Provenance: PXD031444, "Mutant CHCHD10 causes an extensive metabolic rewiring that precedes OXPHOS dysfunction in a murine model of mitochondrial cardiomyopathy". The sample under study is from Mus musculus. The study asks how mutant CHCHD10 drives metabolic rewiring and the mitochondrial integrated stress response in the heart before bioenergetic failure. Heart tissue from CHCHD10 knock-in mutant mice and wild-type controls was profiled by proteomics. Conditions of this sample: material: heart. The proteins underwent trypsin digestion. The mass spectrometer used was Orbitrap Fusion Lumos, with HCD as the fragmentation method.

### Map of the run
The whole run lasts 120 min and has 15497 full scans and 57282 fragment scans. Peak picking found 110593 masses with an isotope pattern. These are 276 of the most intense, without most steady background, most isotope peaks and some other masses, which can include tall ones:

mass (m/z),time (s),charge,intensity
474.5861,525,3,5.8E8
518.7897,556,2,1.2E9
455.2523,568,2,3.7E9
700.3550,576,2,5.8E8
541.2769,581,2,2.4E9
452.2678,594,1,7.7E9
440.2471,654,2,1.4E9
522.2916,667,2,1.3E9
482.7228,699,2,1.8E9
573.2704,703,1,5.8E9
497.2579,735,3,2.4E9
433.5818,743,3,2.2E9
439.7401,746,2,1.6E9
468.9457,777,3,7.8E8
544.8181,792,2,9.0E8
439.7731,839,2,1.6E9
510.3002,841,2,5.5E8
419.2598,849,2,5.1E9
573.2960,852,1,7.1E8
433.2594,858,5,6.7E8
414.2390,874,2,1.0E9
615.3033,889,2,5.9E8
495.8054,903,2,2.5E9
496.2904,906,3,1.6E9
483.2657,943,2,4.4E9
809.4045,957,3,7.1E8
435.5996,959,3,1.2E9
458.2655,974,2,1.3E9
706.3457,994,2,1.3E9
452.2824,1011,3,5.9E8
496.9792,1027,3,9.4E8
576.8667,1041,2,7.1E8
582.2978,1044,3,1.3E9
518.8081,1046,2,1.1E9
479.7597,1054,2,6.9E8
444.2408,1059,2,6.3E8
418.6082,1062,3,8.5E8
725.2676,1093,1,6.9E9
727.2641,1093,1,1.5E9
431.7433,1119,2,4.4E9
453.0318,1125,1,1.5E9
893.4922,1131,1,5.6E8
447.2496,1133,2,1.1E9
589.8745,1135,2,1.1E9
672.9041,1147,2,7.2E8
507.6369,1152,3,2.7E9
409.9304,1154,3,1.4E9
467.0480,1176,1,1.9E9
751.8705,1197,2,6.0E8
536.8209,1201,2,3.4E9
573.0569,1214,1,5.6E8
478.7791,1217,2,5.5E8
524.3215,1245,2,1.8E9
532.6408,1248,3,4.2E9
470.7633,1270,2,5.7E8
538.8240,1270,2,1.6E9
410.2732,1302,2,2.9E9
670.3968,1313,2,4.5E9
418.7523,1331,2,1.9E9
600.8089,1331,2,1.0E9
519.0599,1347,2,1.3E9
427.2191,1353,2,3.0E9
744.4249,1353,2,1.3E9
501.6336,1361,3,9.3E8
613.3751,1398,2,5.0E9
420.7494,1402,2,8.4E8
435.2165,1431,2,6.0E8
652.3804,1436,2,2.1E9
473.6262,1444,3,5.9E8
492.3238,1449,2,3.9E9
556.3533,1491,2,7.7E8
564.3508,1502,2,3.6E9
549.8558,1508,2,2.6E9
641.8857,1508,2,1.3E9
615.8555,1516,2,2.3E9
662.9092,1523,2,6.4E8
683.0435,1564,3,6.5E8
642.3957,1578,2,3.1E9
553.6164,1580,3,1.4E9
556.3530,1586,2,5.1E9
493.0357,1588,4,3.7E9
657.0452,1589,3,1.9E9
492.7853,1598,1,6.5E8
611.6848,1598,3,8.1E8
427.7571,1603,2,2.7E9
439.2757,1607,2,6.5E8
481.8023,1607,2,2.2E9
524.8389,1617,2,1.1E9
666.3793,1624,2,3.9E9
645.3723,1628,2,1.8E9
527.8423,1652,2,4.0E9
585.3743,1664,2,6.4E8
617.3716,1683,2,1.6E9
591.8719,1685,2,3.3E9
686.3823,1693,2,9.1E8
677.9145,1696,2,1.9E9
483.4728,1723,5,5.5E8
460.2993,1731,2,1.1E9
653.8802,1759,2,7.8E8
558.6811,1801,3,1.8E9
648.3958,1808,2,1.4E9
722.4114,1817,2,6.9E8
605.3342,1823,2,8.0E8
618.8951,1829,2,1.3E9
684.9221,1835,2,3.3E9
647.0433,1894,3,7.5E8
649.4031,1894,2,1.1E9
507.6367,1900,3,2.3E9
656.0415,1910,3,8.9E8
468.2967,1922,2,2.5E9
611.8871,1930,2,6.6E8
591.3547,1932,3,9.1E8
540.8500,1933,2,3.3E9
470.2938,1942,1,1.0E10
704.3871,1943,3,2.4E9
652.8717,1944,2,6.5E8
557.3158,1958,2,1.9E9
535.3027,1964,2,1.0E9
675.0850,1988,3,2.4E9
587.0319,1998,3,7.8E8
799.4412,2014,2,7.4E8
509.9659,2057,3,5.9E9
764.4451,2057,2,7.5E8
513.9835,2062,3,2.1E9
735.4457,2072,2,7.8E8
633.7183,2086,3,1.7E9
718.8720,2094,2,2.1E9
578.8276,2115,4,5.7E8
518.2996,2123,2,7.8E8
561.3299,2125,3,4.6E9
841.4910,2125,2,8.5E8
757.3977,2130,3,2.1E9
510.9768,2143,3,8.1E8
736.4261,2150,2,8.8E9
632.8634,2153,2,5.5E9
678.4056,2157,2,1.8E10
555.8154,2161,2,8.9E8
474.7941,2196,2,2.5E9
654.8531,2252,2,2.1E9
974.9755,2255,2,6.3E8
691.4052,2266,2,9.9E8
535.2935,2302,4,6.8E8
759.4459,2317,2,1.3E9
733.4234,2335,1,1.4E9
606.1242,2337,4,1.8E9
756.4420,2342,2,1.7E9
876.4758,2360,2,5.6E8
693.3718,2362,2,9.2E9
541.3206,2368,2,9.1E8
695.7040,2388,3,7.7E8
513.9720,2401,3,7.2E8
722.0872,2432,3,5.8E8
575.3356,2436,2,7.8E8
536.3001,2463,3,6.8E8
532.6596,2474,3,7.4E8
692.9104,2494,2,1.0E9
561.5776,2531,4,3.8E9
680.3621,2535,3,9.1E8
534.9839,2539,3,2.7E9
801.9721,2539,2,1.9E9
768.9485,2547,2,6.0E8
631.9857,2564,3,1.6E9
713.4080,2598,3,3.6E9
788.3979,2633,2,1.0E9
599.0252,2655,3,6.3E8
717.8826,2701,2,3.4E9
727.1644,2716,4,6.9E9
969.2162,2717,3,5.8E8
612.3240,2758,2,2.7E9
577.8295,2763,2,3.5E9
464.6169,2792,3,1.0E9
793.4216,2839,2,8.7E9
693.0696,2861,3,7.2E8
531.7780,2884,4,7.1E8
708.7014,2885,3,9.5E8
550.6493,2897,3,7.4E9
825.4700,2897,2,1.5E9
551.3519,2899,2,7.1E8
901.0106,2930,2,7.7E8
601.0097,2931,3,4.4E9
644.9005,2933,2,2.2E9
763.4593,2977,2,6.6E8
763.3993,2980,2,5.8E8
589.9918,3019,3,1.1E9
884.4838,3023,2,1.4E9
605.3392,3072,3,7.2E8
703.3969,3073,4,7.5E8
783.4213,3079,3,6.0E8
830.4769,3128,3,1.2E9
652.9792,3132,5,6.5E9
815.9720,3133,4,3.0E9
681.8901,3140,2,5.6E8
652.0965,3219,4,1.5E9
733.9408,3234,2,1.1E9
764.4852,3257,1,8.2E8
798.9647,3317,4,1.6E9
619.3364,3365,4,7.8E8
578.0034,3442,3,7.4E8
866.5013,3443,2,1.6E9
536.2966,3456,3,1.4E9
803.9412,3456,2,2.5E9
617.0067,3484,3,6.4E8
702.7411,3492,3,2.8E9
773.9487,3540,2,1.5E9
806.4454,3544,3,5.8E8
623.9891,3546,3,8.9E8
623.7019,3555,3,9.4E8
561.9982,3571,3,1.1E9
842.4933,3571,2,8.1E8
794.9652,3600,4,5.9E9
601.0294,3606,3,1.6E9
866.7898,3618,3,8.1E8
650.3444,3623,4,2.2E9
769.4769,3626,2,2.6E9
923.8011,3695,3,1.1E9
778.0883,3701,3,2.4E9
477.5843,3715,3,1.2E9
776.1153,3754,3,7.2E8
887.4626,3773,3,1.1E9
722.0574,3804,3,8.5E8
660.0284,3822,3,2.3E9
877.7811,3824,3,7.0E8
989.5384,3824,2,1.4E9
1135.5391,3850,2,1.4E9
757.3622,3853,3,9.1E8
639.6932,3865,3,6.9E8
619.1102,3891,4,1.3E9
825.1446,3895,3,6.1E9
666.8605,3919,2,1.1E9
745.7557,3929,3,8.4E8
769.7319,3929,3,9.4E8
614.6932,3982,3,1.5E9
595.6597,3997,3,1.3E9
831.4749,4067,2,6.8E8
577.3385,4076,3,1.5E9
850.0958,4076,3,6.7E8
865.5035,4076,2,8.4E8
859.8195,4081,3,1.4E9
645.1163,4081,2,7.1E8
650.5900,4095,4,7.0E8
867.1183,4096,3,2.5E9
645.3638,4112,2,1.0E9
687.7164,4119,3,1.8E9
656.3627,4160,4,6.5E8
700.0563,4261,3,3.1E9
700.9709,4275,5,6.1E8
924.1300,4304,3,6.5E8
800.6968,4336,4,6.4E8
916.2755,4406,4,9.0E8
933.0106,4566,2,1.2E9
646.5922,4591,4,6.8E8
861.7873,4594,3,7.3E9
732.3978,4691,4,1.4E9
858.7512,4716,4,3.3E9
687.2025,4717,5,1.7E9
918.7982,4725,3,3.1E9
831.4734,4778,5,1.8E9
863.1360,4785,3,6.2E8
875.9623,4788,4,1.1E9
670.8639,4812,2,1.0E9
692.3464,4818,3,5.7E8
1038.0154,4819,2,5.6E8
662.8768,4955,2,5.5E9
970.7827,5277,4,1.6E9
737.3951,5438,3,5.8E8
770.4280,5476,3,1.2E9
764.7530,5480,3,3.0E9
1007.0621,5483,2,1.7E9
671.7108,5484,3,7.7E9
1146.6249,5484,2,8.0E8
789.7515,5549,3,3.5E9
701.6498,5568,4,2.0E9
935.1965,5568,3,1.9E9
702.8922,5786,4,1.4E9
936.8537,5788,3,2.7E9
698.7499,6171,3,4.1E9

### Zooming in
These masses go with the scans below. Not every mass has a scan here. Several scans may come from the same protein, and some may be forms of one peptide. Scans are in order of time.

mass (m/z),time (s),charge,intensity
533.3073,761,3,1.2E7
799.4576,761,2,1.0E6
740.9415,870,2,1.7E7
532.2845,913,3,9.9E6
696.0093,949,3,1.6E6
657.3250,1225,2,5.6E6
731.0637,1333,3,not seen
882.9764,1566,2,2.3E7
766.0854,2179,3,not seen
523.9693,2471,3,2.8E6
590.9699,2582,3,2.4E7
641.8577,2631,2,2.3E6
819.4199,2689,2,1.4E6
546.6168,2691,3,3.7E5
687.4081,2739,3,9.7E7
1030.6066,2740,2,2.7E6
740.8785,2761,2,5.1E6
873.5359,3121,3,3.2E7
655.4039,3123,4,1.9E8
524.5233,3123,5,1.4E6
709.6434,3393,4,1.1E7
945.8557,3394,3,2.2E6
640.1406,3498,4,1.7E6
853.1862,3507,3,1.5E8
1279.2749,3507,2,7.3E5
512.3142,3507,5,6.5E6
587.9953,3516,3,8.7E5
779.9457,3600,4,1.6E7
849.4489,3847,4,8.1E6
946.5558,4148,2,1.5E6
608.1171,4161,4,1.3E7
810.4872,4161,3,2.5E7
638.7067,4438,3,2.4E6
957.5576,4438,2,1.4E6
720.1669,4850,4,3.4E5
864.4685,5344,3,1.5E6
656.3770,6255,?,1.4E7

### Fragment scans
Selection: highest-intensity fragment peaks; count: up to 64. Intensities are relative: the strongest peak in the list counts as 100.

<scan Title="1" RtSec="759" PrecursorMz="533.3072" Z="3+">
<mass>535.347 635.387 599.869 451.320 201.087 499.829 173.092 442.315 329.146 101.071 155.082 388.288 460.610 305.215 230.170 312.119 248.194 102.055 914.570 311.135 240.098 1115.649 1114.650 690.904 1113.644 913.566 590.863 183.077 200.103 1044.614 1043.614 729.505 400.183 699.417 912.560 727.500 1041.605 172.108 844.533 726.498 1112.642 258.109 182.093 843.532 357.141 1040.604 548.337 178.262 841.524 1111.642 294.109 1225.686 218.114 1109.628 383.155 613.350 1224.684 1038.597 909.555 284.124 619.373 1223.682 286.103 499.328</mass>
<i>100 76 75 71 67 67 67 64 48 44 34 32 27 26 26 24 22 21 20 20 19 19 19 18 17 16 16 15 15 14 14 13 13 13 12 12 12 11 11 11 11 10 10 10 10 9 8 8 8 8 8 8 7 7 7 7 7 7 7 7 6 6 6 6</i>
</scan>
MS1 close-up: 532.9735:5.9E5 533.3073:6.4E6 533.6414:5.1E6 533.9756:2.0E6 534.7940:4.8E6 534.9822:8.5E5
Interpreted peaks: y1 +K[+304.2071] = 451.320, y2++ +K[+304.2071] = 442.315, y3++ +D = 499.829, y4++ +A = 535.347, y5++ +E = 599.869, y6++ +A = 635.387, y7++ +Q = 699.417, b2 +AE = 201.087, b3 +Q = 329.146, b4 +A = 400.183, y5-H2O++ = 590.863, y7-NH3++ = 690.904, b2-H2O = 183.077, b3-H2O = 311.135, b3-NH3 = 312.119, b4-NH3 = 383.155, a2 = 173.092, int. QA-CO = 172.108, int. QA = 200.103, int. EQ-H2O = 240.098, int. EQ = 258.109, int. DK[+304.2071] = 548.337, int. ADK[+304.2071] = 619.373, imm Q = 101.071, imm E = 102.055, intact tag = 305.215
Call: AEQAEADK[+304.2071]K[+304.2071], almost certain
From: Tropomyosin alpha-1 chain (Tpm1, P58771) (or a close relative)

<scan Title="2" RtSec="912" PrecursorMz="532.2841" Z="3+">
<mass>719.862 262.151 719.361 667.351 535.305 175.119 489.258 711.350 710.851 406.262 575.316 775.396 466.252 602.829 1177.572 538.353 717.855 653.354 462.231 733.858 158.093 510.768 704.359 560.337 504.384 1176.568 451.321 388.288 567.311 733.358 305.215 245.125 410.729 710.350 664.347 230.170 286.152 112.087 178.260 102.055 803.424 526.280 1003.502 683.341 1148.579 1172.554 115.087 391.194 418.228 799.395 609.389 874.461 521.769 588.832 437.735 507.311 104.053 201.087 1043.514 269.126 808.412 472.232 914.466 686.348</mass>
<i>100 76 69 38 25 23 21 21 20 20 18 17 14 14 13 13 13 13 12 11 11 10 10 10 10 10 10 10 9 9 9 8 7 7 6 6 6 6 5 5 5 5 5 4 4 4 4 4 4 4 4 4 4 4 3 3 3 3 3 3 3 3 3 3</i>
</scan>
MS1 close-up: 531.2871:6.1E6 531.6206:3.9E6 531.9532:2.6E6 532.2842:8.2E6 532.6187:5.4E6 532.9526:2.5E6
Interpreted peaks: y1 +R = 175.119, y2 +S = 262.151, y3 +E = 391.194, y4 +A = 462.231, y5 +L = 575.316, y6 +E = 704.359, y7 +A = 775.396, y8++ +R = 466.252, b1 +[+304.2071]-T = 406.262, b2 +E = 535.305, b3 +E = 664.347, b4++ +R = 410.729, b6++ +AE = 510.768, b7++ +L = 567.311, b8++ +A = 602.829, b9++ +E = 667.351, y1-NH3 = 158.093, y2-NH3 = 245.125, y6-H2O = 686.348, y8-NH3 = 914.466, y9-NH3 = 1043.514, y9-H2O++ = 521.769, y10-NH3 = 1172.554, b4-NH3 = 803.424, b5-NH3 = 874.461, b5-NH3++ = 437.735, b6-NH3 = 1003.502, a2 = 507.311, precursor-H2O+++ = 526.280, int. AE = 201.087, int. ER = 286.152, imm E = 102.055, imm R-NH3 = 112.087, intact tag = 305.215
Call: [+304.2071]-TEERAELAESR, almost certain
From: a variant or close relative of Tropomyosin alpha-1 chain (Tpm1, P58771)

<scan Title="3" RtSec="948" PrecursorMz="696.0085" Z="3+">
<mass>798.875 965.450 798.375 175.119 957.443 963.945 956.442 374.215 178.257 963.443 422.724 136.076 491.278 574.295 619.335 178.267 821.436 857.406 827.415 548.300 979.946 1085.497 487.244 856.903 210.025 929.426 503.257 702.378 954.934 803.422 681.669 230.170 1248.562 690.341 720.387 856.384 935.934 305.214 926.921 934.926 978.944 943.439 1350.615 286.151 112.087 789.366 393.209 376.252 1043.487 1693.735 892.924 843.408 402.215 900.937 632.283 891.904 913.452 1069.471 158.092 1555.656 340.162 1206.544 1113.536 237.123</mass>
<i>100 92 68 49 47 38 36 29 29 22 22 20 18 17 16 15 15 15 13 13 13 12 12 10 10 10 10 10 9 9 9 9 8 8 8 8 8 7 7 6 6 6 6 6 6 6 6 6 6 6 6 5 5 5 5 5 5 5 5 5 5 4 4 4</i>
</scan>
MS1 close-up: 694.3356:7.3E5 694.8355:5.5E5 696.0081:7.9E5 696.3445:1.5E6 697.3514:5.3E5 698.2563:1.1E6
Interpreted peaks: y1 +R = 175.119, y3 +AQ = 374.215, y4 +E = 503.257, y5 +A = 574.295, y7++ +NR = 422.724, y8++ +E = 487.244, y14++ = 798.375, b1 +[+304.2071]-A = 376.252, b2 +D = 491.278, b3 +G = 548.300, b4 +A = 619.335, b5 +T = 720.387, b6 +T = 821.436, b8 +YE = 1113.536, b13++ = 856.903, y1-NH3 = 158.092, y2-NH3 = 286.151, y7-NH3 = 827.415, y9-NH3 = 1085.497, y10-NH3 = 1248.562, y14-H2O++ = 789.366, y15-NH3 = 1693.735, b5-H2O = 702.378, b6-H2O = 803.422, imm R-NH3 = 112.087, imm Y = 136.076, intact tag = 305.214, y14++ M+1 = 798.875, b13++ M+1 = 857.406
Call: [+304.2071]-ADGATTYEENRAEAQR, almost certain
From: Sphingosine kinase 2 (Sphk2, Q9JIA7)

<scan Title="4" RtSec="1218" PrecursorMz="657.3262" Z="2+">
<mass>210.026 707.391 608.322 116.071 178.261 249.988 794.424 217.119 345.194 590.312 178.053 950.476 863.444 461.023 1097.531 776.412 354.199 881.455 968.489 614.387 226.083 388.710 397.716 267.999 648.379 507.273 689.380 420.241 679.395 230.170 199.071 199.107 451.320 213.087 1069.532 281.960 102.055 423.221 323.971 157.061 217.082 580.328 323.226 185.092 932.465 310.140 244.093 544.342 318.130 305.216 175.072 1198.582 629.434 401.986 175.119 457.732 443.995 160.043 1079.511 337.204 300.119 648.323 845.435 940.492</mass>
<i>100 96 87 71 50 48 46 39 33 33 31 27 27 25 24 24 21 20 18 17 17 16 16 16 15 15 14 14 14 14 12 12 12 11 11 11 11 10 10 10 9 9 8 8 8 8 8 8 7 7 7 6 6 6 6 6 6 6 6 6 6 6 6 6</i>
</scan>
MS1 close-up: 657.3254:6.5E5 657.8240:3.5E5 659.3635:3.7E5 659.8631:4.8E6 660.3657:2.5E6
Interpreted peaks: y1 +P = 116.071, y2 +T = 217.119, b1 +[+304.2071]-D = 420.241, b2 +S = 507.273, b3 +T = 608.322, b4 +V = 707.391, b5 +S = 794.424, b6 +S = 881.455, b7 +S = 968.489, b8 +E = 1097.531, b9 +T = 1198.582, y2-H2O = 199.107, b3-H2O = 590.312, b4-H2O = 689.380, b5-H2O = 776.412, b6-H2O = 863.444, b7-H2O = 950.476, b8-H2O = 1079.511, a3 = 580.328, a4 = 679.395, a7 = 940.492, a8 = 1069.532, precursor-H2O++ = 648.323, int. SS-H2O = 157.061, int. SS = 175.072, int. SE-H2O = 199.071, int. SE = 217.082, int. SET-H2O = 300.119, int. SET = 318.130, imm E = 102.055, intact tag = 305.216
Call: [+304.2071]-DSTVSSSETP, almost certain
From: FAS-associated death domain protein (Fadd, Q61160)

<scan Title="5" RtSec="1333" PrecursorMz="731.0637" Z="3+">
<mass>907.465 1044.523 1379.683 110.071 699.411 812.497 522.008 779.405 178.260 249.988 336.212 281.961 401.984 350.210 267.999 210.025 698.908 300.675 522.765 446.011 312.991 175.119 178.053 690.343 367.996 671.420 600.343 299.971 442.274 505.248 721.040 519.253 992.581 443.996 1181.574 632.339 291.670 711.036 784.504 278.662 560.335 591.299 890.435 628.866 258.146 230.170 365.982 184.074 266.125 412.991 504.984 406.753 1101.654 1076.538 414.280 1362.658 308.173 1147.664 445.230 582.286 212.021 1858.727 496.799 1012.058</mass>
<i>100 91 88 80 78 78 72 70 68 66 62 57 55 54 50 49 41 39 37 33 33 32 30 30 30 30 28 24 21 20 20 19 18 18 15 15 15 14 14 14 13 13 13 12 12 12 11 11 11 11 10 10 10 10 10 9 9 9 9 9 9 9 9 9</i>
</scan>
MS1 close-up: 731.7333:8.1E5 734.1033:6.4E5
Interpreted peaks: y1 +R = 175.119, y4 +TNE = 519.253, y5 +I = 632.339, y6 +F = 779.405, y7 +Q = 907.465, y8 +H = 1044.523, y8++ = 522.765, y9 +H = 1181.574, y9++ = 591.299, y11 +PT = 1379.683, y11++ = 690.343, b1 +[+304.2071]-H = 442.274, b3 +TG = 600.343, b3++ = 300.675, b4 +V = 699.411, b4++ = 350.210, b5 +I = 812.497, b5++ = 406.753, b8 +PTH = 1147.664, y7-NH3 = 890.435, y7-H2O++ = 445.230, y9-H2O++ = 582.286, y11-NH3 = 1362.658, b3-H2O++ = 291.670, b7-H2O = 992.581, b7-H2O++ = 496.799, a1 = 414.280, a4 = 671.420, a5 = 784.504, int. TGV = 258.146, int. HQ = 266.125, imm H = 110.071
Call: [+304.2071]-HTGVIPTHHQFITNER, almost certain
From: Sorbin and SH3 domain-containing protein 1 (Sorbs1, Q62417)

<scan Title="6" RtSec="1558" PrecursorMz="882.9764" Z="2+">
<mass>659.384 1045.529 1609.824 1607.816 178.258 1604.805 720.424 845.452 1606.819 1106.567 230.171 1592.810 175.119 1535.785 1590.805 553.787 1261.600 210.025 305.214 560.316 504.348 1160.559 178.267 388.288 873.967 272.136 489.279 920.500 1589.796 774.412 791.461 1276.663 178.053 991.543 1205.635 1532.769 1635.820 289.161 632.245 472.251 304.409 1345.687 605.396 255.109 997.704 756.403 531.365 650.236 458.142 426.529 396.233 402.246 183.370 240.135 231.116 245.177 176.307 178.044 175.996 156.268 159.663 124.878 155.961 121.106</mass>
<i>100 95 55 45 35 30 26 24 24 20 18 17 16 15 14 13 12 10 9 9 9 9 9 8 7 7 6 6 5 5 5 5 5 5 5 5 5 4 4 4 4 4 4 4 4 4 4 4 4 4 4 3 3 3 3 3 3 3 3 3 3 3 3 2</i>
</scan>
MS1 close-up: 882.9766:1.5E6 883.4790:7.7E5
Interpreted peaks: y1 +R = 175.119, y2 +N = 289.161, y3 +L = 402.246, y4 +S = 489.279, y5 +A = 560.316, y6 +V = 659.384, y7 +D = 774.412, y8 +A = 845.452, y10 +AE = 1045.529, y11 +D = 1160.559, y12 +T = 1261.600, b2 +K[+304.2071]A = 504.348, b3 +T = 605.396, b4 +D = 720.424, b5 +A = 791.461, b6 +E = 920.500, b7 +A = 991.543, b8 +D = 1106.567, b8++ = 553.787, b9 +V = 1205.635, b10 +A = 1276.663, y2-NH3 = 272.136, y4-NH3 = 472.251, y7-H2O = 756.403, b11-H2O = 1345.687, precursor-H2O++ = 873.967, intact tag = 305.214
Call: K[+304.2071]ATDAEADVASLNR, more likely than not; alternatively [+304.2071]-KATDAEADVASLNR, less likely
Same sequence; the site is what is uncertain.
From: Tropomyosin alpha-1 chain (Tpm1, P58771) (or a close relative)

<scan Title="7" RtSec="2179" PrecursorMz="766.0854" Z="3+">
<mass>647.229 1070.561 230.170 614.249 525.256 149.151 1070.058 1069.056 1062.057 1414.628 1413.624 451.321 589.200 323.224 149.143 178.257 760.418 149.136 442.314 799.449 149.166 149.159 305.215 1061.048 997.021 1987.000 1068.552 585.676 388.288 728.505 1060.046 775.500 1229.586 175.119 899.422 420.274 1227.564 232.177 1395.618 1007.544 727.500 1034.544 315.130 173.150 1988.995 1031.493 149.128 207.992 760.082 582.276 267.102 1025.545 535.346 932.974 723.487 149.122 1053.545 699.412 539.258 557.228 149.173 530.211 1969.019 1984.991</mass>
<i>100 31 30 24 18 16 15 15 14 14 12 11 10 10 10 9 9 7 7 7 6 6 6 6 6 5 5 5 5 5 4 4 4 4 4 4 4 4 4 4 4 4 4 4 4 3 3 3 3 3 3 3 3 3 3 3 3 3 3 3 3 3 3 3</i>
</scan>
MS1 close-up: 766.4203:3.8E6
Interpreted peaks: y1 +K[+304.2071] = 451.321, y2++ +K[+304.2071] = 442.314, y4++ +AD = 535.346, y7++ +QAE = 699.412, y9++ +AE = 799.449, b3 +ENA = 315.130, b8 = 899.422, b11 +QAE = 1227.564, b13 +AD = 1413.624, b13-H2O = 1395.618, precursor-H2O+++ = 760.082, intact tag = 305.215, precursor-H2O+++ M+1 = 760.418, b13 M+1 = 1414.628
Call: ENAIDRAEQAEADK[+304.2071]K[+304.2071], less likely; alternatively ENALDRAEQAEADK[+304.2071]K[+304.2071], less likely
These differ only by I and L, which have the same mass.
From: Tropomyosin alpha-1 chain (Tpm1, P58771) (or a close relative), if the peptide is right

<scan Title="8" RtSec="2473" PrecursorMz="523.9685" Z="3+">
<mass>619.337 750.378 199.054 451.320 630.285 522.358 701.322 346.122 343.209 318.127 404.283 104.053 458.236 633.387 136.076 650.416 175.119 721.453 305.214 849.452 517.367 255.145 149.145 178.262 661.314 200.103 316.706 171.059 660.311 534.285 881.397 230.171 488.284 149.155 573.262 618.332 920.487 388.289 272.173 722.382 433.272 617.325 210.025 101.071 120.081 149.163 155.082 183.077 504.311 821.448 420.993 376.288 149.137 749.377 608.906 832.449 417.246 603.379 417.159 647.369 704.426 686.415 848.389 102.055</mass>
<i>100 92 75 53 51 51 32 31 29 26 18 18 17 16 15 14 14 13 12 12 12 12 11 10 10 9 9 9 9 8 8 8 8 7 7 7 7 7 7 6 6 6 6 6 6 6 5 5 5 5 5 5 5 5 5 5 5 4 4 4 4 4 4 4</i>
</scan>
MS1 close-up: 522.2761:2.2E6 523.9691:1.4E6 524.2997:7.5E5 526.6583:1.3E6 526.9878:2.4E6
Interpreted peaks: y1 +K[+304.2071] = 451.320, y2 +A = 522.358, y3 +Q = 650.416, y4 +A = 721.453, b2 +[+304.2071]-GA = 433.272, b3 +A = 504.311, b4 +D = 619.337, b5 +M = 750.378, b6 +V = 849.452, b7 +A = 920.487, y3-NH3 = 633.387, y4-NH3 = 704.426, a5 = 722.382, a6 = 821.448, int. AQ = 200.103, imm Q = 101.071, imm M = 104.053, intact tag = 305.214
Call: [+304.2071]-GAADMVAQAK[+304.2071], almost certain
From: Dihydropyrimidinase-related protein 4 (Dpysl4, O35098)

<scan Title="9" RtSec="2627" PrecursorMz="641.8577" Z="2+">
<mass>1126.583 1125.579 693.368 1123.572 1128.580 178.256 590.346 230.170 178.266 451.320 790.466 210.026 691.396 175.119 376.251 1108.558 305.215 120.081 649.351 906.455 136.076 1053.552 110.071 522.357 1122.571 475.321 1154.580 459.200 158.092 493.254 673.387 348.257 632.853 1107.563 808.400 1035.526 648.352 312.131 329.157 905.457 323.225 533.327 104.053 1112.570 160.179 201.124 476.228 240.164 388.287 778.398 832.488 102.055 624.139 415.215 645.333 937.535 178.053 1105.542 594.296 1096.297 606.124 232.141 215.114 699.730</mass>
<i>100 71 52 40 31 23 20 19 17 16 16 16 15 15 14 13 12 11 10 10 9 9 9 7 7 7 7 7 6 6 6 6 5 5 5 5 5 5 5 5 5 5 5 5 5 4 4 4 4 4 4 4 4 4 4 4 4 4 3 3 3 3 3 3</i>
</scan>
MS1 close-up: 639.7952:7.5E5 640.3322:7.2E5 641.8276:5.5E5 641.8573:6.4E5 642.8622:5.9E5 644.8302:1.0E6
Interpreted peaks: y1 +R = 175.119, y2 +G = 232.141, y4 +FN = 493.254, y6 +TV = 693.368, y7 +D = 808.400, b1 +[+304.2071]-A = 376.251, b2 +V = 475.321, b3 +D = 590.346, b4 +T = 691.396, b5 +V = 790.466, b6 +F = 937.535, y1-NH3 = 158.092, y2-NH3 = 215.114, y3-NH3 = 329.157, y4-NH3 = 476.228, b4-H2O = 673.387, a1 = 348.257, precursor-H2O++ = 632.853, imm F = 120.081, intact tag = 305.215
Call: [+304.2071]-AVDTVFNGR, almost certain
From: EMILIN-1 (Emilin1, Q99K41)

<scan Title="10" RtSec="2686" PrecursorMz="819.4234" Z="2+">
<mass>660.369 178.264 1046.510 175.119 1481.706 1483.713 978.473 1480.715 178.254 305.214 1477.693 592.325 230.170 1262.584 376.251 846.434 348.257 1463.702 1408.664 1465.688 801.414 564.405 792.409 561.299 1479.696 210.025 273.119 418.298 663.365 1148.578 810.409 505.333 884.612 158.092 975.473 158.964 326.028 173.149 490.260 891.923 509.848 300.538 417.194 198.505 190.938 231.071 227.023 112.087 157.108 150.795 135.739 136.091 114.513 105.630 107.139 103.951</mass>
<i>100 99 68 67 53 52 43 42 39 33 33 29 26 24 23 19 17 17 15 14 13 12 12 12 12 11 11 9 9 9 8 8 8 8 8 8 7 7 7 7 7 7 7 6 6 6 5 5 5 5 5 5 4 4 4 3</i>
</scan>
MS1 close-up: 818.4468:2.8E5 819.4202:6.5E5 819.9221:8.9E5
Interpreted peaks: y1 +R = 175.119, y4 +SLN[+0.9840] = 490.260, y5 +A = 561.299, y6 +V = 660.369, y8 +AD = 846.434, y9 +E = 975.473, y10 +A = 1046.510, y12 +TD = 1262.584, b1 +[+304.2071]-A = 376.251, b3 +TD = 592.325, b4 +A = 663.365, b5 +E = 792.409, b7 +AD = 978.473, b9 +VA = 1148.578, b12 +SLN[+0.9840] = 1463.702, y1-H2O = 157.108, y1-NH3 = 158.092, y2-NH3 = 273.119, a1 = 348.257, precursor-H2O++ = 810.409, imm R-NH3 = 112.087, intact tag = 305.214
Call: [+304.2071]-ATDAEADVASLN[+0.9840]R, almost certain
From: Tropomyosin alpha-1 chain (Tpm1, P58771) (or a close relative)

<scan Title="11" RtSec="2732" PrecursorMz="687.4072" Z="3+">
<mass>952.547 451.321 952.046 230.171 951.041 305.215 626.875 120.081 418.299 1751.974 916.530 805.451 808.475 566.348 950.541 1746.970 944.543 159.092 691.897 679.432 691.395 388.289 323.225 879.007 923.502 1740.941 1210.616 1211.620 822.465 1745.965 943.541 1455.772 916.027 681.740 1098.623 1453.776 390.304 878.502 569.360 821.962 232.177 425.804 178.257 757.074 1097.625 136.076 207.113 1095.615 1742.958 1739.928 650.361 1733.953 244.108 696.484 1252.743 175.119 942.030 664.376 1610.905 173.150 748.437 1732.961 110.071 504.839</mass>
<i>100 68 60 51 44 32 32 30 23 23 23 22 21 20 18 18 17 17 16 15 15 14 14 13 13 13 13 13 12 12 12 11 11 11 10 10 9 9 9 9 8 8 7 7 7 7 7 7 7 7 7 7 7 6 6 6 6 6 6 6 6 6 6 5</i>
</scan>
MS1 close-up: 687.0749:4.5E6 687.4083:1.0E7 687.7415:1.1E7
Interpreted peaks: y1 +K[+304.2071] = 451.321, y2 +D = 566.348, y3 +L = 679.432, y4 +E = 808.475, y5 +D = 923.502, y8 +GTE = 1210.616, y9++ +K[+304.2071] = 821.962, b1 +[+304.2071]-L = 418.299, b2++ +K[+304.2071] = 425.804, b4++ +GT = 504.839, b5++ +E = 569.360, b6 +D = 1252.743, b6++ = 626.875, b7++ +E = 691.395, b9++ +LD = 805.451, a1 = 390.304, intact tag = 305.215, b7++ M+1 = 691.897, y9++ M+1 = 822.465, y8 M+1 = 1211.620
Call: [+304.2071]-LK[+304.2071]GTEDELDK[+304.2071], almost certain
From: Tropomyosin alpha-1 chain (Tpm1, P58771) (or a close relative)

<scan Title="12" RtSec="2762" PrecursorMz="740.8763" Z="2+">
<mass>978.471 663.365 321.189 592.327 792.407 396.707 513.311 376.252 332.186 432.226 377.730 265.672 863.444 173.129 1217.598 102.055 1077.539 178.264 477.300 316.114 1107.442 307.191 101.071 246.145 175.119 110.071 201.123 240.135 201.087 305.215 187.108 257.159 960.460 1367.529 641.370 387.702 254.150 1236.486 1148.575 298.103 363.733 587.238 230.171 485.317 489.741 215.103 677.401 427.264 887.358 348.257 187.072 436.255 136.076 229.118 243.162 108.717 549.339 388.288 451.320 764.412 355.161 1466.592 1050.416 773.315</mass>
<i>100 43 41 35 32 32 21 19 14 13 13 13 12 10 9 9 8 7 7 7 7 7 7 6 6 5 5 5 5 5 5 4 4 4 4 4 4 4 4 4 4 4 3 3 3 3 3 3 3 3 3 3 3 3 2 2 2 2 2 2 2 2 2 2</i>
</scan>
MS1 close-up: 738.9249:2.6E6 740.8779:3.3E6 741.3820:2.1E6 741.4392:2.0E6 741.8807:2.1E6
Relative to scan 10, this peptide measures about 157.09 Da lighter. Recurring here: that scan's b1, b3, b4, b5, b7 and b9.
Interpreted peaks: y2 +LN = 246.145, b1 +[+304.2071]-A = 376.252, b2 +T = 477.300, b3 +D = 592.327, b4 +A = 663.365, b5 +E = 792.407, b6 +A = 863.444, b7 +D = 978.471, b8 +V = 1077.539, b9 +A = 1148.575, y2-NH3 = 229.118, b7-H2O = 960.460, b10-H2O = 1217.598, a1 = 348.257, a5 = 764.412, int. SL-CO = 173.129, int. DA = 187.072, int. DV-CO = 187.108, int. AE = 201.087, int. SL = 201.123, int. DV = 215.103, int. DAE-H2O = 298.103, int. DAE = 316.114, imm E = 102.055, intact tag = 305.215
Call: [+304.2071]-ATDAEADVASLN, almost certain
From: Tropomyosin alpha-1 chain (Tpm1, P58771) (or a close relative)

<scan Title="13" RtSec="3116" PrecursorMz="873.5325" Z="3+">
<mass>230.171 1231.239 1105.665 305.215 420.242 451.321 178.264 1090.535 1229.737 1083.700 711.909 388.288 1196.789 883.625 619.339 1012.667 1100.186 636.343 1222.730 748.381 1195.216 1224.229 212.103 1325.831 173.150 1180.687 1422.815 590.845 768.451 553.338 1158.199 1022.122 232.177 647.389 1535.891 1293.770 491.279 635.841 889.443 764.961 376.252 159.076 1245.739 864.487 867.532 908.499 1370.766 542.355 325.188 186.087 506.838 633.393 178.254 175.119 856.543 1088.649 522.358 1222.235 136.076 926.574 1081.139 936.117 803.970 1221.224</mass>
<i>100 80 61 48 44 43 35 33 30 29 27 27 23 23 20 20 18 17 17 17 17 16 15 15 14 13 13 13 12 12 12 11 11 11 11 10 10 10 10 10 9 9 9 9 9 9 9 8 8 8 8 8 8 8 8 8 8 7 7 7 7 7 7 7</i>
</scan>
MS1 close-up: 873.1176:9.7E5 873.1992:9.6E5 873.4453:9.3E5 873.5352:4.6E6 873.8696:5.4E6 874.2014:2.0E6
Interpreted peaks: y1 +K[+304.2071] = 451.321, y2 +K[+304.2071] = 883.625, y3 +E = 1012.667, y3++ = 506.838, y4 +A = 1083.700, y4++ = 542.355, y5 +L = 1196.789, y6 +E = 1325.831, y8++ +K[+304.2071]L = 936.117, y11++ +AQE = 1100.186, b1 +[+304.2071]-D = 420.242, b2 +A = 491.279, b3 +Q = 619.339, b4 +E = 748.381, b5 +K[+304.2071] = 1180.687, b5++ = 590.845, b6 +L = 1293.770, b6++ = 647.389, b7 +E = 1422.815, b7++ = 711.909, b8 +L = 1535.891, b8++ = 768.451, b9++ +A = 803.970, precursor-H2O+++ = 867.532, int. AEK[+304.2071] = 633.393, intact tag = 305.215
Call: [+304.2071]-DAQEK[+304.2071]LELAEK[+304.2071]K[+304.2071], almost certain
From: Tropomyosin alpha-1 chain (Tpm1, P58771) (or a close relative)

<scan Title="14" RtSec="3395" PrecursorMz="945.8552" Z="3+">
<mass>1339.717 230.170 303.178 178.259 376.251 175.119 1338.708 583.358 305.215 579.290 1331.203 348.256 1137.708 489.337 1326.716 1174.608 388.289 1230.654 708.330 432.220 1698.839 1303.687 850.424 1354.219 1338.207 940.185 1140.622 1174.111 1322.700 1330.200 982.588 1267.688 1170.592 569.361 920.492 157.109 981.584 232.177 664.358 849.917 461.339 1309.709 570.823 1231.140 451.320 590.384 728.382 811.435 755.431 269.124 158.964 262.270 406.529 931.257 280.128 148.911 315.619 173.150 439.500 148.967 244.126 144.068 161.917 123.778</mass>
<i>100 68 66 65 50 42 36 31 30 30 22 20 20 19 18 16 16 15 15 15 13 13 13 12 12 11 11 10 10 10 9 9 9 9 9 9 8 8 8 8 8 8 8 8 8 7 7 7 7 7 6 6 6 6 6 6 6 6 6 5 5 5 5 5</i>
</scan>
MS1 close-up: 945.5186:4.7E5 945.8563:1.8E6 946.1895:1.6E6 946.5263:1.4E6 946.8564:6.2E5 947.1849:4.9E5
Interpreted peaks: y1 +R = 175.119, y2 +Q = 303.178, y3 +E = 432.220, y4 +F = 579.290, y5 +E = 708.330, y6 +K[+304.2071] = 1140.622, y6++ = 570.823, y7 +W = 1326.716, y8++ +E = 728.382, y10 +EN = 1698.839, y10++ = 849.917, y13++ +TK[+304.2071]D = 1174.111, y14++ +I = 1230.654, b1 +[+304.2071]-A = 376.251, b2 +I = 489.337, b3 +T = 590.384, b5 +K[+304.2071]D = 1137.708, b5++ = 569.361, b8++ +ENE = 755.431, y1-H2O = 157.109, b14-NH3++ = 1322.700, a1 = 348.256, a2 = 461.339, precursor-NH3+++ = 940.185, intact tag = 305.215, y10++ M+1 = 850.424, y13++ M+1 = 1174.608
Call: [+304.2071]-AITK[+304.2071]DENEWK[+304.2071]EFEQR, almost certain
From: Protein CDV3 (Cdv3, Q4VAA2)

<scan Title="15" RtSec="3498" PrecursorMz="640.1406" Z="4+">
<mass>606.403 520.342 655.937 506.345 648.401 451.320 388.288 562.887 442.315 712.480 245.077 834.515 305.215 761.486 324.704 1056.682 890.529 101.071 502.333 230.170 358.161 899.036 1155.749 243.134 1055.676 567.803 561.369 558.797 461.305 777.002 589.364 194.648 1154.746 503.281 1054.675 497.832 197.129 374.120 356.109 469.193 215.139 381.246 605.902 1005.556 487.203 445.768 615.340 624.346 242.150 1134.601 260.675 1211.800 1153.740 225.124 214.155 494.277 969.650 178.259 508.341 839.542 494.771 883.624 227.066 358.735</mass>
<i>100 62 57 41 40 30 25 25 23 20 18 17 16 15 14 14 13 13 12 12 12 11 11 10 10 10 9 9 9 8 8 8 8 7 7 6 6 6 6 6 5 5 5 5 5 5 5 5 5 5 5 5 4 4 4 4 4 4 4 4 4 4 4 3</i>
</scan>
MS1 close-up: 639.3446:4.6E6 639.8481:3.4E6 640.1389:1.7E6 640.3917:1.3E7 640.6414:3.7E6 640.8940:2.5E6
Interpreted peaks: y1 +K[+304.2071] = 451.320, y2 +K[+304.2071] = 883.624, y2++ = 442.315, y3++ +Q = 506.345, y4++ +L = 562.887, y5 +S = 1211.800, y5++ = 606.403, y6++ +V = 655.937, y7++ +L = 712.480, y8++ +E = 777.002, y9++ +D = 834.515, y10++ +E = 899.036, b2 +SK[+304.2071] = 520.342, b2++ = 260.675, b3 +Q = 648.401, b3++ = 324.704, b4 +L = 761.486, b4++ = 381.246, b5 +E = 890.529, b5++ = 445.768, b6 +D = 1005.556, b6++ = 503.281, b7 +E = 1134.601, b7++ = 567.803, b8++ +L = 624.346, y3-NH3++ = 497.832, b2-H2O = 502.333, b6-H2O++ = 494.277, b6-NH3++ = 494.771, b7-H2O++ = 558.797, b8-H2O++ = 615.340, int. QL-CO = 214.155, int. LE-CO = 215.139, int. LE-H2O = 225.124, int. ED-H2O = 227.066, int. QL = 242.150, int. LE = 243.134, int. ED = 245.077, int. EDE-H2O = 356.109, int. LED = 358.161, int. EDE = 374.120, int. LEDE = 487.203, int. K[+304.2071]Q = 561.369, imm Q = 101.071, intact tag = 305.215
Call: SK[+304.2071]QLEDELVSLQK[+304.2071]K[+304.2071], almost certain
From: Tropomyosin alpha-1 chain (Tpm1, P58771)

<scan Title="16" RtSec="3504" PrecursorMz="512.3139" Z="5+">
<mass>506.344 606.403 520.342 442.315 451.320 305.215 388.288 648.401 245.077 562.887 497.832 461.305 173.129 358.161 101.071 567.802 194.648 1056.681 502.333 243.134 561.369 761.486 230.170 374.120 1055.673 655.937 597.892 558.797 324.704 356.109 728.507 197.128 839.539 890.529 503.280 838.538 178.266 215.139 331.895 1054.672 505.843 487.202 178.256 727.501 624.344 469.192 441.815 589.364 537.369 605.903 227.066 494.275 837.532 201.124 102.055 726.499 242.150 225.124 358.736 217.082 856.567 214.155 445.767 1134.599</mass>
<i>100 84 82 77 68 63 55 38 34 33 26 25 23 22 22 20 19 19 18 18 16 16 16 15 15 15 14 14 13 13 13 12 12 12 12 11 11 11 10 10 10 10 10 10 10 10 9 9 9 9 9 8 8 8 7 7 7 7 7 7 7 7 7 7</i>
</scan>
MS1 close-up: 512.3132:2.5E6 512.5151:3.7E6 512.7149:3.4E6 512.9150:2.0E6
The same neutral mass as scan 15, in a different charge state and at about the same time. Recurring here: scan 15's b7++, b8++, y1, y2++, y3++, y4++, y5++ and y6++.
Interpreted peaks: y1 +K[+304.2071] = 451.320, y2++ +K[+304.2071] = 442.315, y3++ +Q = 506.344, y4++ +L = 562.887, y5++ +S = 606.403, y6++ +V = 655.937, b2 +SK[+304.2071] = 520.342, b3 +Q = 648.401, b3++ = 324.704, b4 +L = 761.486, b5 +E = 890.529, b5++ = 445.767, b6++ +D = 503.280, b7 +E = 1134.599, b7++ = 567.802, b8++ +L = 624.344, y3-NH3++ = 497.832, y5-NH3++ = 597.892, b2-H2O = 502.333, b6-H2O++ = 494.275, b7-H2O++ = 558.797, int. SL-CO = 173.129, int. SL = 201.124, int. QL-CO = 214.155, int. LE-CO = 215.139, int. ED-CO = 217.082, int. LE-H2O = 225.124, int. ED-H2O = 227.066, int. QL = 242.150, int. LE = 243.134, int. ED = 245.077, int. EDE-H2O = 356.109, int. LED = 358.161, int. EDE = 374.120, int. LEDE = 487.202, int. K[+304.2071]Q = 561.369, imm Q = 101.071, imm E = 102.055, intact tag = 305.215
Call: SK[+304.2071]QLEDELVSLQK[+304.2071]K[+304.2071], almost certain
From: Tropomyosin alpha-1 chain (Tpm1, P58771)

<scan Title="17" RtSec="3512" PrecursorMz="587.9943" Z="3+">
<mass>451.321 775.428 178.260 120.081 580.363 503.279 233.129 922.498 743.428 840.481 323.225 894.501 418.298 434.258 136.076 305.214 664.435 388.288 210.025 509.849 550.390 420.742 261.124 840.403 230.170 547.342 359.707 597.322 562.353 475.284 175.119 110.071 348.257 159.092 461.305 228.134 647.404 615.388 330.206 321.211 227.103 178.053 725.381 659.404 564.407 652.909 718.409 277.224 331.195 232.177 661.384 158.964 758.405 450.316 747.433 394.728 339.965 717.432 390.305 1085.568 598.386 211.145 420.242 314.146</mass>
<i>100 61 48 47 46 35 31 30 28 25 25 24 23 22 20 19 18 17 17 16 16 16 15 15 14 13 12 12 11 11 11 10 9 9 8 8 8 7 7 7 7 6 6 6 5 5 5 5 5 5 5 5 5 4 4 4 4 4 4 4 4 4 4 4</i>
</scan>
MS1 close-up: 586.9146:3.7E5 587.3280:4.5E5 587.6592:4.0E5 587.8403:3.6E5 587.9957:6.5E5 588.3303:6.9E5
Interpreted peaks: y1 +K[+304.2071] = 451.321, y2 +E = 580.363, y3 +Y = 743.428, y4 +P = 840.481, y4++ = 420.742, b1 +[+304.2071]-L = 418.298, b2 +E = 547.342, b3 +N = 661.384, b4 +G = 718.409, b5 +G = 775.428, b6 +F = 922.498, y2-H2O = 562.353, b5-NH3 = 758.405, a1 = 390.305, a5 = 747.433, a6 = 894.501, int. PY-CO = 233.129, int. PY = 261.124, imm F = 120.081, imm Y = 136.076, intact tag = 305.214
Call: [+304.2071]-LENGGFPYEK[+304.2071], almost certain
From: Migration and invasion enhancer 1 (Mien1, Q9CQ86)

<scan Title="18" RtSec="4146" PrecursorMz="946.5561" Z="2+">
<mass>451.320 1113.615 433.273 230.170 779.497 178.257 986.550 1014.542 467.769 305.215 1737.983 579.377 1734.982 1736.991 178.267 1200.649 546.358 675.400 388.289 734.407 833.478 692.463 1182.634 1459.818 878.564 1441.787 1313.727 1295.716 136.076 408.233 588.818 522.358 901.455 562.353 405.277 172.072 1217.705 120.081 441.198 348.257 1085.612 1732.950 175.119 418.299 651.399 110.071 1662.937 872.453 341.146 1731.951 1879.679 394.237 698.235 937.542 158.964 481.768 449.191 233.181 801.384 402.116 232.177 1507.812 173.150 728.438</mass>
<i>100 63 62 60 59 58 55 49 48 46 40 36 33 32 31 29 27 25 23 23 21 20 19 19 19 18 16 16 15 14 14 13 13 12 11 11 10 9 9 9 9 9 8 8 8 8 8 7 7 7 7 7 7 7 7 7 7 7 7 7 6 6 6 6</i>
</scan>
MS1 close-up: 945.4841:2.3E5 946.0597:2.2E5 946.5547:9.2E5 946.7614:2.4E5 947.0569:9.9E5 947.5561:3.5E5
Interpreted peaks: y1 +K[+304.2071] = 451.320, y2 +Q = 579.377, y3 +L = 692.463, y4 +S = 779.497, y5 +V = 878.564, y8 +D[-18.0106]EL = 1217.705, b1 +[+304.2071]-Q = 433.273, b2 +L = 546.358, b3 +E = 675.400, b5 +D[-18.0106]E = 901.455, b6 +L = 1014.542, b7 +V = 1113.615, b8 +S = 1200.649, b9 +L = 1313.727, b10 +Q = 1441.787, y2-NH3 = 562.353, b8-H2O = 1182.634, b9-H2O = 1295.716, a1 = 405.277, a6 = 986.550, a7 = 1085.612, precursor-H2O++ = 937.542, intact tag = 305.215
Call: [+304.2071]-QLED[-18.0106]ELVSLQK[+304.2071], about even; alternatively [+304.2071]-QLEDE[-18.0106]LVSLQK[+304.2071], less likely
Same sequence; the site is what is uncertain.
From: Tropomyosin alpha-1 chain (Tpm1, P58771)

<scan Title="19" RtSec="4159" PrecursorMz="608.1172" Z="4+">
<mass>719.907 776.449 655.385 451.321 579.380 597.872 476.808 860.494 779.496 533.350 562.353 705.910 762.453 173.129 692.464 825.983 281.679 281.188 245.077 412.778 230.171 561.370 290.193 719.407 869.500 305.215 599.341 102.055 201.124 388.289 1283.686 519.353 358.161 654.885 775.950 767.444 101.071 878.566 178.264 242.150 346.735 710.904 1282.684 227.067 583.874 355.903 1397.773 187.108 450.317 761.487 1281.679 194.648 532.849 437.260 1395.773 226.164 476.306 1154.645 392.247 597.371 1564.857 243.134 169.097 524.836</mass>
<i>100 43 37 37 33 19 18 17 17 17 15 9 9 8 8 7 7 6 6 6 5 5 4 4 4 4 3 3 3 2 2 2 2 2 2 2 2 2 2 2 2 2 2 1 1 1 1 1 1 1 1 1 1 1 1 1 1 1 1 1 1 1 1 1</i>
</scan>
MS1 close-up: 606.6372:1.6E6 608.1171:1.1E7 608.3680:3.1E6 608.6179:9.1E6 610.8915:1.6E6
Interpreted peaks: y1 +K[+304.2071] = 451.321, y1++ = 226.164, y2 +Q = 579.380, y2++ = 290.193, y3 +L = 692.464, y3++ = 346.735, y4 +S = 779.496, y5 +V = 878.566, b1 +[+304.2071]-S = 392.247, b2++ +K[+304.2071] = 412.778, b3++ +Q = 476.808, b4++ +L = 533.350, b5++ +E = 597.872, b6++ +D = 655.385, b7++ +E = 719.907, b8++ +L = 776.449, b9++ +V = 825.983, b10++ +S = 869.500, y2-H2O = 561.370, y2-NH3 = 562.353, y2-NH3++ = 281.679, y4-H2O = 761.487, b4-NH3++ = 524.836, b7-H2O++ = 710.904, b8-H2O++ = 767.444, b10-H2O++ = 860.494, int. VS-H2O = 169.097, int. SL-CO = 173.129, int. VS = 187.108, int. SL = 201.124, int. ED-H2O = 227.067, int. QL = 242.150, int. LE = 243.134, int. ED = 245.077, int. LED = 358.161, imm Q = 101.071, imm E = 102.055, intact tag = 305.215
Call: [+304.2071]-SK[+304.2071]QLEDELVSLQK[+304.2071], almost certain
From: Tropomyosin alpha-1 chain (Tpm1, P58771)

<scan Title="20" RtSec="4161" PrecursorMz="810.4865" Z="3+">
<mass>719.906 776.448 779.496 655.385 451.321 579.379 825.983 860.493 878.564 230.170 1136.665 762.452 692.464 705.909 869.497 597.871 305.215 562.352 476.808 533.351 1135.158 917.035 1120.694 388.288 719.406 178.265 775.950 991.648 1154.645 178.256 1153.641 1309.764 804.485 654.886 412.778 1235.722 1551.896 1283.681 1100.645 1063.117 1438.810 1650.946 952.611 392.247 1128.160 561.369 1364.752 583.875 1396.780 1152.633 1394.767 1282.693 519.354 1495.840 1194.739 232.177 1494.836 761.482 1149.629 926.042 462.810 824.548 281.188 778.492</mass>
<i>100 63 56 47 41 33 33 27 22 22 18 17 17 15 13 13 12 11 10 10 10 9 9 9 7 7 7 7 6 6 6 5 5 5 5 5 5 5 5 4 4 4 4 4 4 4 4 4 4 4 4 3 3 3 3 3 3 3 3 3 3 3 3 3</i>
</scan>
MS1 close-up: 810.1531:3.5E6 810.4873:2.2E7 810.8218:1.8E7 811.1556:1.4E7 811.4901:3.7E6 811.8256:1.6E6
Same neutral mass as scan 19, in a different charge state and at about the same time. Recurring here: that scan's b8++, b9++, b10++, y1, y2, y3, y4 and y5.
Interpreted peaks: y1 +K[+304.2071] = 451.321, y2 +Q = 579.379, y3 +L = 692.464, y4 +S = 779.496, y5 +V = 878.564, y6 +L = 991.648, y7 +E = 1120.694, y8 +D = 1235.722, y9 +E = 1364.752, b1 +[+304.2071]-S = 392.247, b2 +K[+304.2071] = 824.548, b2++ = 412.778, b3 +Q = 952.611, b3++ = 476.808, b4++ +L = 533.351, b5 +E = 1194.739, b5++ = 597.871, b6 +D = 1309.764, b6++ = 655.385, b7 +E = 1438.810, b7++ = 719.906, b8 +L = 1551.896, b8++ = 776.448, b9 +V = 1650.946, b9++ = 825.983, b10++ +S = 869.497, b11++ +L = 926.042, y2-H2O = 561.369, y2-NH3 = 562.352, y4-H2O = 761.482, b10-H2O++ = 860.493, b11-H2O++ = 917.035, precursor-H2O+++ = 804.485, intact tag = 305.215
Call: [+304.2071]-SK[+304.2071]QLEDELVSLQK[+304.2071], almost certain
From: Tropomyosin alpha-1 chain (Tpm1, P58771)

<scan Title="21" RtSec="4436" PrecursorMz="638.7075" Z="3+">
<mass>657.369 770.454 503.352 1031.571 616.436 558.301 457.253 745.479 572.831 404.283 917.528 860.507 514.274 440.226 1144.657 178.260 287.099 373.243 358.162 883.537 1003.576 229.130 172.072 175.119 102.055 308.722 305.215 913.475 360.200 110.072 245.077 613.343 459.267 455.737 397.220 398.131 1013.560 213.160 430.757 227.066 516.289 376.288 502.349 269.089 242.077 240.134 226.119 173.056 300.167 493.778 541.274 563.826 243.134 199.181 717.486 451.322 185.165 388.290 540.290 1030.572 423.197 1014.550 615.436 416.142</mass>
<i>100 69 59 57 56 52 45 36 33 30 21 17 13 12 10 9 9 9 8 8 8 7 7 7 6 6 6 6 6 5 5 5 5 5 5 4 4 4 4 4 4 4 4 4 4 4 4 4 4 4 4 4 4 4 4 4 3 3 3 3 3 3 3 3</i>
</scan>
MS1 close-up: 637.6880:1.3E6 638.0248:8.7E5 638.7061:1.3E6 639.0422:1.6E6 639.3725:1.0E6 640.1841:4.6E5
Interpreted peaks: y1 +R = 175.119, y4 +GAG = 360.200, y5 +P = 457.253, y5++ = 229.130, y6 +T = 558.301, y7 +V = 657.369, y8 +L = 770.454, y9 +L = 883.537, b1 +[+304.2071]-V = 404.283, b2 +V = 503.352, b3 +L = 616.436, b4 +E = 745.479, b5 +D = 860.507, b6 +G = 917.528, b7 +N = 1031.571, b8 +L = 1144.657, y5-NH3 = 440.226, y6-H2O = 540.290, y6-NH3 = 541.274, b7-H2O = 1013.560, b7-NH3 = 1014.550, a1 = 376.288, a4 = 717.486, a7 = 1003.576, int. GN = 172.072, int. DG = 173.056, int. VL-CO = 185.165, int. VL = 213.160, int. PGA = 226.119, int. ED-H2O = 227.066, int. LE = 243.134, int. ED = 245.077, int. DGN = 287.099, int. LED = 358.162, int. EDGN = 416.142, imm E = 102.055, intact tag = 305.215
Call: [+304.2071]-VVLEDGNLLVTPGAGR, almost certain
From: Dihydropyrimidinase-related protein 4 (Dpysl4, O35098)

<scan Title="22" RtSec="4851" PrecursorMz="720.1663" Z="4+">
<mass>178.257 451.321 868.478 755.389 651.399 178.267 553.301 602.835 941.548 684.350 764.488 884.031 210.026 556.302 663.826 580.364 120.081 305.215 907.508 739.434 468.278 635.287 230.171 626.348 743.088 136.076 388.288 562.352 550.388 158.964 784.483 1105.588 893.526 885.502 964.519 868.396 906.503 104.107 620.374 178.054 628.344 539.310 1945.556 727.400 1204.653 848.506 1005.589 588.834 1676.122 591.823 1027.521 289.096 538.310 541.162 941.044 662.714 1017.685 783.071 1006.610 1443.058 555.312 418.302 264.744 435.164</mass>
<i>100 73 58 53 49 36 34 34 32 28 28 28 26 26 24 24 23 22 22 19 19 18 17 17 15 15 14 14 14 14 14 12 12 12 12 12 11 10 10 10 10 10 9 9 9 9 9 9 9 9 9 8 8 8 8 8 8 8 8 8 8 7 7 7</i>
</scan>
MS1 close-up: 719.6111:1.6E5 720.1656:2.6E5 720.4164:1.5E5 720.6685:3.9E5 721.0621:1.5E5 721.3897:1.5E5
Interpreted peaks: y1 +K[+304.2071] = 451.321, y2 +E = 580.364, y3 +A = 651.399, y4 +L = 764.488, y5 +E = 893.526, y6 +L = 1006.610, y8++ +EK[+304.2071] = 784.483, y9++ +Q = 848.506, y10++ +A = 884.031, y11++ +D = 941.548, b7++ = 556.302, b8++ +A = 591.823, b14+++ = 743.088, y2-H2O = 562.352, imm Y = 136.076, intact tag = 305.215
Call: YSEALK[+304.2071]DAQEK[+304.2071]LELAEK[+304.2071], almost certain
From: Tropomyosin alpha-1 chain (Tpm1, P58771) (or a close relative)

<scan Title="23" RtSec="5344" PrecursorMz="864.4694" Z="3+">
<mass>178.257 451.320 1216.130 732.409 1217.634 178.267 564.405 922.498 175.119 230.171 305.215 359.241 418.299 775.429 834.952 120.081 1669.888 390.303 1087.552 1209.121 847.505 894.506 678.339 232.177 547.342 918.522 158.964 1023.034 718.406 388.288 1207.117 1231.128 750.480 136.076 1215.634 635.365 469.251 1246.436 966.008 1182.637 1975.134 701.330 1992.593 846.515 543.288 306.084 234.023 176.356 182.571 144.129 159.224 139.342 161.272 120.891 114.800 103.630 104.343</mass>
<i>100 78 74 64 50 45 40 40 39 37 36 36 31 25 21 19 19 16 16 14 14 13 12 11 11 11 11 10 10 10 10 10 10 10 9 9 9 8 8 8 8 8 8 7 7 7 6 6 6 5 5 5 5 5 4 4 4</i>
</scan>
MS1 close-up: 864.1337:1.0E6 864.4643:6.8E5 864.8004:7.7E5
Interpreted peaks: y1 +R = 175.119, y3 +AI = 359.241, y6 +LME = 732.409, y11++ = 834.952, b1 +[+304.2071]-L = 418.299, b2 +E = 547.342, b4 +NG = 718.406, b5 +G = 775.429, b6 +F = 922.498, a1 = 390.303, a6 = 894.506, imm F = 120.081, imm Y = 136.076, intact tag = 305.215
Call: [+304.2071]-LENGGFPYEK[+304.2071]DLMEAIR via the M+1 peak, almost certain
From: Migration and invasion enhancer 1 (Mien1, Q9CQ86)

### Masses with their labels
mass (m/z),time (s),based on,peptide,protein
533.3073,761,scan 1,AEQAEADK[+304.2071]K[+304.2071],Tpm1 (or a close relative)
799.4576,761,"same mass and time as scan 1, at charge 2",AEQAEADK[+304.2071]K[+304.2071],Tpm1 (or a close relative)
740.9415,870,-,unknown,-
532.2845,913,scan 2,[+304.2071]-TEERAELAESR,a variant or close relative of Tpm1
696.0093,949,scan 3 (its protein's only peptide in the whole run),[+304.2071]-ADGATTYEENRAEAQR,Sphk2 (rests on one peptide)
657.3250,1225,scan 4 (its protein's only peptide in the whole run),[+304.2071]-DSTVSSSETP,Fadd (rests on one peptide)
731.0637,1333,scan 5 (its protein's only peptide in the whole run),[+304.2071]-HTGVIPTHHQFITNER,Sorbs1 (rests on one peptide)
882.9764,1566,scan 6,K[+304.2071]ATDAEADVASLNR (site uncertain),Tpm1 (or a close relative)
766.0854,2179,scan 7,ENAIDRAEQAEADK[+304.2071]K[+304.2071] (only a guess),"Tpm1 (or a close relative), if the peptide is right"
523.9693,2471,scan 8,[+304.2071]-GAADMVAQAK[+304.2071],Dpysl4
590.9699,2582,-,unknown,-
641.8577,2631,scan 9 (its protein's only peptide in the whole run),[+304.2071]-AVDTVFNGR,Emilin1 (rests on one peptide)
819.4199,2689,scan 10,[+304.2071]-ATDAEADVASLN[+0.9840]R,Tpm1 (or a close relative)
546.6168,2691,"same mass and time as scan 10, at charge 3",[+304.2071]-ATDAEADVASLN[+0.9840]R,Tpm1 (or a close relative)
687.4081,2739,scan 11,[+304.2071]-LK[+304.2071]GTEDELDK[+304.2071],Tpm1 (or a close relative)
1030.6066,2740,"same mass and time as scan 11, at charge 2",[+304.2071]-LK[+304.2071]GTEDELDK[+304.2071],Tpm1 (or a close relative)
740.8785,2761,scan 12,[+304.2071]-ATDAEADVASLN,Tpm1 (or a close relative)
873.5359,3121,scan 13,[+304.2071]-DAQEK[+304.2071]LELAEK[+304.2071]K[+304.2071],Tpm1 (or a close relative)
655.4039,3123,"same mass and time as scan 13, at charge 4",[+304.2071]-DAQEK[+304.2071]LELAEK[+304.2071]K[+304.2071],Tpm1 (or a close relative)
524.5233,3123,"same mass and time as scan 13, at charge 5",[+304.2071]-DAQEK[+304.2071]LELAEK[+304.2071]K[+304.2071],Tpm1 (or a close relative)
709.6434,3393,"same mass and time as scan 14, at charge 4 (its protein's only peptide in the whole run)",[+304.2071]-AITK[+304.2071]DENEWK[+304.2071]EFEQR,Cdv3 (rests on one peptide)
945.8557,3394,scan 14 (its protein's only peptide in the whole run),[+304.2071]-AITK[+304.2071]DENEWK[+304.2071]EFEQR,Cdv3 (rests on one peptide)
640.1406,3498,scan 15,SK[+304.2071]QLEDELVSLQK[+304.2071]K[+304.2071],Tpm1
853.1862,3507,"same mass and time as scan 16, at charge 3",SK[+304.2071]QLEDELVSLQK[+304.2071]K[+304.2071],Tpm1
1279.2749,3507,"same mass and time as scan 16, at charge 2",SK[+304.2071]QLEDELVSLQK[+304.2071]K[+304.2071],Tpm1
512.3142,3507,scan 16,SK[+304.2071]QLEDELVSLQK[+304.2071]K[+304.2071],Tpm1
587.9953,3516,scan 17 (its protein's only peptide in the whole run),[+304.2071]-LENGGFPYEK[+304.2071],Mien1 (rests on one peptide)
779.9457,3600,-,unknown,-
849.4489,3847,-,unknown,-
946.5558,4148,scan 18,[+304.2071]-QLED[-18.0106]ELVSLQK[+304.2071] (site uncertain),Tpm1
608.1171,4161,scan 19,[+304.2071]-SK[+304.2071]QLEDELVSLQK[+304.2071],Tpm1
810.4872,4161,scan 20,[+304.2071]-SK[+304.2071]QLEDELVSLQK[+304.2071],Tpm1
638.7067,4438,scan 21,[+304.2071]-VVLEDGNLLVTPGAGR,Dpysl4
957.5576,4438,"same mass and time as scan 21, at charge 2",[+304.2071]-VVLEDGNLLVTPGAGR,Dpysl4
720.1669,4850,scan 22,YSEALK[+304.2071]DAQEK[+304.2071]LELAEK[+304.2071],Tpm1 (or a close relative)
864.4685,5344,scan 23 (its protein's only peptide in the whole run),[+304.2071]-LENGGFPYEK[+304.2071]DLMEAIR via the M+1 peak,Mien1 (rests on one peptide)
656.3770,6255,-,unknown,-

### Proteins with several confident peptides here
- Scans 1, 2, 6, 10, 11, 12, 13, 15, 16, 18, 19, 20 and 22: 11 peptides of Tropomyosin alpha-1 chain (Tpm1, P58771) or of its close relatives. Scan 7 may belong here too.
- Scans 8 and 21: 2 peptides of Dihydropyrimidinase-related protein 4 (Dpysl4, O35098). These scans cover residues 259-268 and 452-467 of its 572 residues.
- Scans 17 and 23: 2 peptides of Migration and invasion enhancer 1 (Mien1, Q9CQ86). These scans cover residues 78-94 of its 115 residues.